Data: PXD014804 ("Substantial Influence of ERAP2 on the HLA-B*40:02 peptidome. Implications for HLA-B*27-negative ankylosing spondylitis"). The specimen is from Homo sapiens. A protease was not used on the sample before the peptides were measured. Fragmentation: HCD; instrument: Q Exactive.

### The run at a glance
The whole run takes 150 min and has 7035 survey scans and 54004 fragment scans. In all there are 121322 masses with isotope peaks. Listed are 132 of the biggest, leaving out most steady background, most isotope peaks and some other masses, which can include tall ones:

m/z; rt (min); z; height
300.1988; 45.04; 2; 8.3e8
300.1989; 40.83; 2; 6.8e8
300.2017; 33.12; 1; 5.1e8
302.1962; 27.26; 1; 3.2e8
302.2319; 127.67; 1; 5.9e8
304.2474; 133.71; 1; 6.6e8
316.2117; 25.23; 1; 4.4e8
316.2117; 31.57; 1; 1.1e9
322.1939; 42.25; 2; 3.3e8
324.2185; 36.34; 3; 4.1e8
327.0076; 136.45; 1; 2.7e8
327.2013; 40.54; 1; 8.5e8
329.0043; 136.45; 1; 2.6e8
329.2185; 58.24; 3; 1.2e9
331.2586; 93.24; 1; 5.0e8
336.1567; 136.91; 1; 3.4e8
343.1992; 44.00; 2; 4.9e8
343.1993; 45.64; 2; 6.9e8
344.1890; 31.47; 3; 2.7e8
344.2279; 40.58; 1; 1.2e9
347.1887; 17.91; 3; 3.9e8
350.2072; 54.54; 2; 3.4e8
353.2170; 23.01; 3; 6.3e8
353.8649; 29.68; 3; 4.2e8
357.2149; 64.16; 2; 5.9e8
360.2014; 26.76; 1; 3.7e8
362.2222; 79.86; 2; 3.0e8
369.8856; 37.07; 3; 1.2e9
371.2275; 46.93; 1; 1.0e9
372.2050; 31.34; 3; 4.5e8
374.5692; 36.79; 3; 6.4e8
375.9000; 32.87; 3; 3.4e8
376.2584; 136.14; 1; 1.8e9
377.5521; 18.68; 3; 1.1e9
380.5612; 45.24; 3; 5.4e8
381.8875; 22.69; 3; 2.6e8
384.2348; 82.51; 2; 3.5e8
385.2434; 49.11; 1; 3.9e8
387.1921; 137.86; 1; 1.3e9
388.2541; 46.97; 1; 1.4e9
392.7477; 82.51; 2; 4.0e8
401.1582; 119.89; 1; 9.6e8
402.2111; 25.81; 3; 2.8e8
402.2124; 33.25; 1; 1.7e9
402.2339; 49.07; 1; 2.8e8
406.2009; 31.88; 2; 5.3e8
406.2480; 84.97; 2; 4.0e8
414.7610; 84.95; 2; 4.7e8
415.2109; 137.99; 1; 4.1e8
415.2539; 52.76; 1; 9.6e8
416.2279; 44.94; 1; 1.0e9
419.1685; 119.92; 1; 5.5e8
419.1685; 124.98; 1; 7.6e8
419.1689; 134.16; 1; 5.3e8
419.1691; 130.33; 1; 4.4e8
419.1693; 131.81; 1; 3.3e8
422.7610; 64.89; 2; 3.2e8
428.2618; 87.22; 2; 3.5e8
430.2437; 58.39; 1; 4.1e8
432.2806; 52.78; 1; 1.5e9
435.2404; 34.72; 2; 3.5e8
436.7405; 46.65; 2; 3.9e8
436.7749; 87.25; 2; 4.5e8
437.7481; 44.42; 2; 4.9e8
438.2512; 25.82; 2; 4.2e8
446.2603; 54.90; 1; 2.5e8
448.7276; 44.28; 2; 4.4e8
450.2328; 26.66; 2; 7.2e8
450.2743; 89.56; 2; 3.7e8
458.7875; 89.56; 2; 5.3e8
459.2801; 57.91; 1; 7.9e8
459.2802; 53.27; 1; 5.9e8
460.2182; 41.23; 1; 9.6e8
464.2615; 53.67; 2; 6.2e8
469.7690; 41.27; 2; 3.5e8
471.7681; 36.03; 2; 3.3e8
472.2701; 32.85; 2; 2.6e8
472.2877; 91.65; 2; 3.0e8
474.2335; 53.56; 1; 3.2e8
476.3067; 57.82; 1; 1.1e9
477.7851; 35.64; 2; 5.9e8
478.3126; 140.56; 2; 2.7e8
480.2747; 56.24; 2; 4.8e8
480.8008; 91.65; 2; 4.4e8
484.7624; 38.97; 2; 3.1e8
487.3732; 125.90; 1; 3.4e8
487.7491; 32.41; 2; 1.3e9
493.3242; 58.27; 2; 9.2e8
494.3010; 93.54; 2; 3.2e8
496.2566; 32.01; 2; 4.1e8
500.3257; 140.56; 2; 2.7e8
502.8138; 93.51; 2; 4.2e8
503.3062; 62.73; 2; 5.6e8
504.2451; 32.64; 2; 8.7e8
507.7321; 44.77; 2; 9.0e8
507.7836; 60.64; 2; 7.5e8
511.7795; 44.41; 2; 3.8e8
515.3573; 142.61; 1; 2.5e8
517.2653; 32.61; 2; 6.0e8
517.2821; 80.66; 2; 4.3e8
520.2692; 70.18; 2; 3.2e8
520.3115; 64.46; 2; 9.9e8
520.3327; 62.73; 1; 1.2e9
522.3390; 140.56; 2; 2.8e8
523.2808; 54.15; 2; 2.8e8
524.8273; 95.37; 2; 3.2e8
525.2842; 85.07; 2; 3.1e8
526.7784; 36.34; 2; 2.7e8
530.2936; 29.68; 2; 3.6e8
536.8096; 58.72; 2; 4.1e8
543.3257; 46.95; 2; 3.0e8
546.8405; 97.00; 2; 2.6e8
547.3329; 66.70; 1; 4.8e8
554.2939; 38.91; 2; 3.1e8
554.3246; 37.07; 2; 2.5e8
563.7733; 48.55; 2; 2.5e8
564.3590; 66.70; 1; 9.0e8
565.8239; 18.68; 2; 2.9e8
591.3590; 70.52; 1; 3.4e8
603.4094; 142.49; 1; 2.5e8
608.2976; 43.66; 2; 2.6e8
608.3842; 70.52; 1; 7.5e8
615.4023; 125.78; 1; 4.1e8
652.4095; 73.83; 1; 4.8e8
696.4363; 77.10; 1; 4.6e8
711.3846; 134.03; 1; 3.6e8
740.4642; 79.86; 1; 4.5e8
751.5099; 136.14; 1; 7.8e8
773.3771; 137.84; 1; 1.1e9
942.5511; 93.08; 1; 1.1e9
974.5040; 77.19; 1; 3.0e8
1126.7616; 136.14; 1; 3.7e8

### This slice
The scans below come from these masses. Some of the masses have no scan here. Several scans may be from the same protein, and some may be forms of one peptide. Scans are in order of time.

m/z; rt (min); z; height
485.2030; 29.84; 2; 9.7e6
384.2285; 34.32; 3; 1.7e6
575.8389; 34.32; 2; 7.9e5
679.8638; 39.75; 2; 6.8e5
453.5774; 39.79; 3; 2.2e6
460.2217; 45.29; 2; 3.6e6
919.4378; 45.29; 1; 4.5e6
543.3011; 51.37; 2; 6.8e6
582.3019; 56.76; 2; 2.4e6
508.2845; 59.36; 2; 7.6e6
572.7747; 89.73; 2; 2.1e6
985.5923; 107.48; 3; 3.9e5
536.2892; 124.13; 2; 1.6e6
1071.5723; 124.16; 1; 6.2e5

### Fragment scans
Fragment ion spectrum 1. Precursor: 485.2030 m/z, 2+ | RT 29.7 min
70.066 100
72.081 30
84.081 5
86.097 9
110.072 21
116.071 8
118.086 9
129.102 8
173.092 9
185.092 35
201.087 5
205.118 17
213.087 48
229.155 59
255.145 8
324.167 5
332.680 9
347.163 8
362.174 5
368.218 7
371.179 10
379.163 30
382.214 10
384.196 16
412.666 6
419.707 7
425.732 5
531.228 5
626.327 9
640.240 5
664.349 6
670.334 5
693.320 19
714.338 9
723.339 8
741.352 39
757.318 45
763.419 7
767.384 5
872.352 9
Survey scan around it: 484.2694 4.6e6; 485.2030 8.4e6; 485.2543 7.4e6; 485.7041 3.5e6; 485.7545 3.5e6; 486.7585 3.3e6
Putative IDs:
1) PDPEM[+15.9949]EHV	99%
Protein: Methyl-CpG-binding domain protein 3 (MBD3, O95983)
What each peak is:
- 70.066: Imm-P
- 72.081: Imm-V
- 110.072: Imm-H
- 118.086: y1
- 185.092: a2
- 213.087: b2
- 255.145: y2
- 347.163: y6-CH4SO++
- 379.163: y6++
- 531.228: y4
- 640.240: internal-PEM[+15.9949]EH
- 693.320: y6-CH4SO
- 757.318: y6
- 872.352: y7

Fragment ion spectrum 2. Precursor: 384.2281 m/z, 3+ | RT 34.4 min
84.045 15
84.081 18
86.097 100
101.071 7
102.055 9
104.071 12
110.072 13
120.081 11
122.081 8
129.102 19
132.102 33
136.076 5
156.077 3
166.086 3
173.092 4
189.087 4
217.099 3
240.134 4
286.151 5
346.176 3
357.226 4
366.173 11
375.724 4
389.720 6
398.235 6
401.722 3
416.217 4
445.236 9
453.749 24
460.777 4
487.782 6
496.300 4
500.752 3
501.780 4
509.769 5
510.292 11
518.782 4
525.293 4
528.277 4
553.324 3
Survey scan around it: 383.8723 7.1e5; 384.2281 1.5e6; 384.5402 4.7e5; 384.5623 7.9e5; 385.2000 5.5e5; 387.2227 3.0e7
Putative IDs:
1) KERHQVQLL	90%
Protein: Probable ATP-dependent RNA helicase DDX23 (DDX23, Q9BUQ8)
What each peak is:
- 84.045: Imm-E-H2O
- 84.081: Imm-K-NH3
- 86.097: Imm-L/I
- 101.071: Imm-Q
- 102.055: Imm-E
- 110.072: Imm-H
- 132.102: y1
- 240.134: b2-H2O
- 286.151: internal-ER
- 389.720: b6++
- 445.236: b7-NH3++
- 453.749: b7++
- 501.780: b8-NH3++
- 510.292: b8++

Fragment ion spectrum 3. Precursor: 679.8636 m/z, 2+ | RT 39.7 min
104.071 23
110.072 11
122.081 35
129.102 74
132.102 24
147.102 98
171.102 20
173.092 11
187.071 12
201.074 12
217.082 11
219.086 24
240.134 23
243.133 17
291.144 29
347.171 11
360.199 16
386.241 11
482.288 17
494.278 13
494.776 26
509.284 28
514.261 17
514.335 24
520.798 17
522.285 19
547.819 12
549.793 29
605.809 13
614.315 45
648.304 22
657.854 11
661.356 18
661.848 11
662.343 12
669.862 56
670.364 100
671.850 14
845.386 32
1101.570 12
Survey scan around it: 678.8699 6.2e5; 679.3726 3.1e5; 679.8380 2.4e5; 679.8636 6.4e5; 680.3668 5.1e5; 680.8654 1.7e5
Putative IDs:
1) KEKKPGDLSDEL	90%
Protein: Splicing factor 3B subunit 2 (SF3B2, Q13435)
What each peak is:
- 132.102: y1
- 240.134: b2-H2O
- 243.133: y2-H2O
- 386.241: b3
- 514.335: b4
- 549.793: b10++
- 605.809: b11-NH3++
- 614.315: b11++
- 845.386: y8
- 1101.570: y10

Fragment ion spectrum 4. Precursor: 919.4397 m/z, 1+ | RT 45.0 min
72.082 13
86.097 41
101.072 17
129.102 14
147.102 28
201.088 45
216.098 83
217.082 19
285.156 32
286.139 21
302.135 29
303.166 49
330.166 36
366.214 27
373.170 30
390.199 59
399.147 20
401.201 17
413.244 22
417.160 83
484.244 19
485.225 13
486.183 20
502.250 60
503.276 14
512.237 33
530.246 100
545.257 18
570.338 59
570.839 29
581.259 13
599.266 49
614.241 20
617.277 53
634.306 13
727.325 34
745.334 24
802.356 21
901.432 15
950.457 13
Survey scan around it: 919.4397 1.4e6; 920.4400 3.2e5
Putative IDs:
1) AETDLSQGV	99%
Protein: Extended synaptotagmin-1 (ESYT1, Q9BSJ8)
What each peak is:
- 72.082: Imm-V
- 86.097: Imm-L/I
- 101.072: Imm-Q
- 201.088: b2
- 216.098: internal-SQ
- 217.082: internal-TD
- 285.156: y3-H2O
- 302.135: b3
- 303.166: y3
- 330.166: internal-TDL
- 373.170: y4-NH3
- 390.199: y4
- 399.147: b4-H2O
- 417.160: b4
- 502.250: a5
- 512.237: b5-H2O
- 530.246: b5
- 599.266: b6-H2O
- 617.277: b6
- 727.325: b7-H2O
- 745.334: b7
- 802.356: b8
- 901.432: parent-H2O

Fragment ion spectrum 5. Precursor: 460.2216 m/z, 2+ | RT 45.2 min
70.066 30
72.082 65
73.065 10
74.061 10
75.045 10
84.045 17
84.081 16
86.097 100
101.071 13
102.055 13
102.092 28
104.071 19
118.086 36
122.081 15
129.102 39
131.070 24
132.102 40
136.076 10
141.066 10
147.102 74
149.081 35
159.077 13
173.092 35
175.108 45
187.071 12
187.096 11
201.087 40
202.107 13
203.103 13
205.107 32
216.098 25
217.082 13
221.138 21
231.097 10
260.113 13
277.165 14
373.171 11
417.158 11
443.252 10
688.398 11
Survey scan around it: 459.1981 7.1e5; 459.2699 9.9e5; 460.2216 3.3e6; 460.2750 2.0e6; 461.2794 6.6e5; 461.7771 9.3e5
Putative IDs:
1) AETDLSQGV	99%
Protein: Extended synaptotagmin-1 (ESYT1, Q9BSJ8)
What each peak is:
- 72.082: Imm-V
- 74.061: Imm-T
- 84.045: Imm-E-H2O
- 86.097: Imm-L/I
- 101.071: Imm-Q
- 102.055: Imm-E
- 118.086: y1
- 173.092: a2
- 175.108: y2
- 201.087: b2
- 373.171: y4-NH3
- 417.158: b4

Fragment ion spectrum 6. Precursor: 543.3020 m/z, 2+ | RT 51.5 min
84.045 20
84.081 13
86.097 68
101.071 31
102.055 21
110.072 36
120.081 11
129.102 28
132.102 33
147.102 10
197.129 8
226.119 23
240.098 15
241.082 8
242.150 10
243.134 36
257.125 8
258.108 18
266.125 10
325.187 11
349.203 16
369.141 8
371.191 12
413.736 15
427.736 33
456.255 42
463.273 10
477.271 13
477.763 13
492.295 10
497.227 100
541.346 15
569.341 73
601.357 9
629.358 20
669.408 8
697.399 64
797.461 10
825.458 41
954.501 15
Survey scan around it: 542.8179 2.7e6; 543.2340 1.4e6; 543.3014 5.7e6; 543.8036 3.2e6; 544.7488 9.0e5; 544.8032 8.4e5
Putative IDs:
1) REAVIQQEL	99%
Protein: Phosphorylase b kinase regulatory subunit beta (PHKB, Q93100)
What each peak is:
- 84.045: Imm-E-H2O
- 86.097: Imm-L/I
- 101.071: Imm-Q
- 102.055: Imm-E
- 132.102: y1
- 240.098: internal-QE-H2O
- 242.150: internal-IQ
- 243.134: y2-H2O
- 257.125: internal-QQ
- 258.108: internal-QE
- 349.203: b6++
- 371.191: y3-H2O
- 456.255: b4
- 541.346: a5
- 569.341: b5
- 669.408: a6
- 697.399: b6
- 797.461: a7
- 825.458: b7
- 954.501: b8

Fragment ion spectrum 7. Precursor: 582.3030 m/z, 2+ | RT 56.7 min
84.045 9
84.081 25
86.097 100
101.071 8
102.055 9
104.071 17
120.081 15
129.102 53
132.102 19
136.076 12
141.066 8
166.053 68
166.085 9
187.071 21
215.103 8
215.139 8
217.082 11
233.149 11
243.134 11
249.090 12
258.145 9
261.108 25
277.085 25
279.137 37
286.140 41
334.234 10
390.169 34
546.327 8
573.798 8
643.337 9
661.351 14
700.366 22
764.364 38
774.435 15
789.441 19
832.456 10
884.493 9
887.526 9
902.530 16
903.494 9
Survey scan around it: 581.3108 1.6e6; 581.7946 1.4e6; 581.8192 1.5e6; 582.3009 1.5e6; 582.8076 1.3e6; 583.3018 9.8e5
Putative IDs:
1) M[+15.9949]ELLDGKQTL	99%
Protein: Condensin complex subunit 1 (NCAPD2, Q15021)
What each peak is:
- 84.045: Imm-E-H2O
- 84.081: Imm-K-NH3
- 86.097: Imm-L/I
- 101.071: Imm-Q
- 102.055: Imm-E
- 132.102: y1
- 215.139: y2-H2O
- 233.149: y2
- 249.090: a2
- 277.085: b2
- 286.140: internal-LDG
- 390.169: b3
- 546.327: y5
- 643.337: y6-H2O
- 661.351: y6
- 774.435: y7
- 887.526: y8

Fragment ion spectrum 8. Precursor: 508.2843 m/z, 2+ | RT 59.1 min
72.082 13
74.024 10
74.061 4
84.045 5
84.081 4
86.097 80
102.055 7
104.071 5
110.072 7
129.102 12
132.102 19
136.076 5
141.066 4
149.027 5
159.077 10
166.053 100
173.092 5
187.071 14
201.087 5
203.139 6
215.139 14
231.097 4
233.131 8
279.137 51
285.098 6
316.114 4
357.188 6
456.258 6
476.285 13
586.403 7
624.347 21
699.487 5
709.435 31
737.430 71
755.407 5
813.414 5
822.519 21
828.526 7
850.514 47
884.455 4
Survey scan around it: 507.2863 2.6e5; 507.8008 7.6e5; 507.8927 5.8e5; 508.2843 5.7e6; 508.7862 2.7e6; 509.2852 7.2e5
Putative IDs:
1) AERVPAILM[+15.9949]	99%
Protein: Condensin complex subunit 1 (NCAPD2, Q15021)
What each peak is:
- 72.082: Imm-V
- 84.045: Imm-E-H2O
- 86.097: Imm-L/I
- 102.055: Imm-E
- 166.053: y1
- 173.092: a2
- 201.087: b2
- 215.139: y2-CH4SO
- 279.137: y2
- 357.188: b3
- 456.258: b4
- 476.285: parent-CH4SO++
- 624.347: b6
- 709.435: a7
- 737.430: b7
- 822.519: a8
- 850.514: b8

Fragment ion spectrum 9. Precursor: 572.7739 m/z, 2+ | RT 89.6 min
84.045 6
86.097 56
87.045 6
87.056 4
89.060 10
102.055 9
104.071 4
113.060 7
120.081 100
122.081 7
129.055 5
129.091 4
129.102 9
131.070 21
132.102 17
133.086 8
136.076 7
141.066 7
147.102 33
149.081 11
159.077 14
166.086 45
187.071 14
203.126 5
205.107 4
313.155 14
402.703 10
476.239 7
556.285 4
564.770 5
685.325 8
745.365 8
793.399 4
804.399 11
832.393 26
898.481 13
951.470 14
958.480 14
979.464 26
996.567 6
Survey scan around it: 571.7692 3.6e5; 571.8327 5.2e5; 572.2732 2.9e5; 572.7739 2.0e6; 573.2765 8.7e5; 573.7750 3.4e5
Putative IDs:
1) GENVREFFF	99%
Protein: Ras-related protein Rab-34 (RAB34, Q9BZG1)
What each peak is:
- 84.045: Imm-E-H2O
- 87.056: Imm-N
- 102.055: Imm-E
- 120.081: Imm-F
- 159.077: a2
- 166.086: y1
- 187.071: b2
- 313.155: y2
- 556.285: b5
- 685.325: b6
- 745.365: y5
- 804.399: a7
- 832.393: b7
- 951.470: a8
- 958.480: y7
- 979.464: b8

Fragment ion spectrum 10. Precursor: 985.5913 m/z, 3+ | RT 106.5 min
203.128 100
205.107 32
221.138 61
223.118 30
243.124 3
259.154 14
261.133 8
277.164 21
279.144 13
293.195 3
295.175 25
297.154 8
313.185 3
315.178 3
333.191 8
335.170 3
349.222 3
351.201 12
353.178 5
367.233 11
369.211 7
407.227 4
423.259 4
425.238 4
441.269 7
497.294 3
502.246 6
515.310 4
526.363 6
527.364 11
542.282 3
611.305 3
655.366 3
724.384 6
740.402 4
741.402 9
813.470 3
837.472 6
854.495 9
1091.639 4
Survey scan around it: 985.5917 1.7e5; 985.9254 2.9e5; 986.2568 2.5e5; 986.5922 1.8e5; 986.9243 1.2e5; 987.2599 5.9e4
Putative IDs: no peptide assigned

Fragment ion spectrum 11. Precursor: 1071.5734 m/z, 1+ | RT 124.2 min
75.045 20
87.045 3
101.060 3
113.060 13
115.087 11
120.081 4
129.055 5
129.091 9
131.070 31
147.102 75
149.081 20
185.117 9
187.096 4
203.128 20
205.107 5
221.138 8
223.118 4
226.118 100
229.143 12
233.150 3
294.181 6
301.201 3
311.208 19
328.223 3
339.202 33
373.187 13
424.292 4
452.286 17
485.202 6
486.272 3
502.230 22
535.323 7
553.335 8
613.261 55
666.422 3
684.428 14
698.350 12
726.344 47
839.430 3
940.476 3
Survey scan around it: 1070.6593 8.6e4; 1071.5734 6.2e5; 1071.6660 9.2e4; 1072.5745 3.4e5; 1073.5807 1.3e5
Putative IDs:
1) [-17.0265]-QEFPQILTL	99%
Protein: Endoplasmic reticulum aminopeptidase 1 (ERAP1, Q9NZ08)
What each peak is:
- 120.081: Imm-F
- 233.150: y2
- 328.223: y3-H2O
- 339.202: internal-PQI
- 373.187: internal-FPQ
- 452.286: internal-PQIL
- 485.202: b4
- 486.272: internal-FPQI
- 502.230: internal-EFPQ
- 553.335: internal-PQILT
- 613.261: b5
- 666.422: y6-H2O
- 684.428: y6
- 698.350: a6
- 726.344: b6
- 839.430: b7
- 940.476: b8

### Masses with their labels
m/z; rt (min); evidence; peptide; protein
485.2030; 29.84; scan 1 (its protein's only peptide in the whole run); PDPEM[+15.9949]EHV; MBD3 (rests on one peptide)
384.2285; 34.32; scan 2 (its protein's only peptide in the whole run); KERHQVQLL; DDX23 (rests on one peptide)
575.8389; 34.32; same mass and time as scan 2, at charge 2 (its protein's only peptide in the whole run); KERHQVQLL; DDX23 (rests on one peptide)
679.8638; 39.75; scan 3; KEKKPGDLSDEL; SF3B2
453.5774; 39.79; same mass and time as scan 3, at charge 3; KEKKPGDLSDEL; SF3B2
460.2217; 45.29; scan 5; AETDLSQGV; ESYT1
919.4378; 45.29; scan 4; AETDLSQGV; ESYT1
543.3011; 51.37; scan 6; REAVIQQEL; PHKB
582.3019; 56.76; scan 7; M[+15.9949]ELLDGKQTL; NCAPD2
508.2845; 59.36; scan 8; AERVPAILM[+15.9949]; NCAPD2
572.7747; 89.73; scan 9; GENVREFFF; RAB34
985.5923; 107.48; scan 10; unassigned; -
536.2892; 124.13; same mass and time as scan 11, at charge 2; [-17.0265]-QEFPQILTL; ERAP1
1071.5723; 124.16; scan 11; [-17.0265]-QEFPQILTL; ERAP1

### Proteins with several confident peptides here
- Scans 7 and 8: 2 peptides of Condensin complex subunit 1 (NCAPD2, Q15021). These scans cover residues 308-316 and 1002-1011 of its 1401 residues.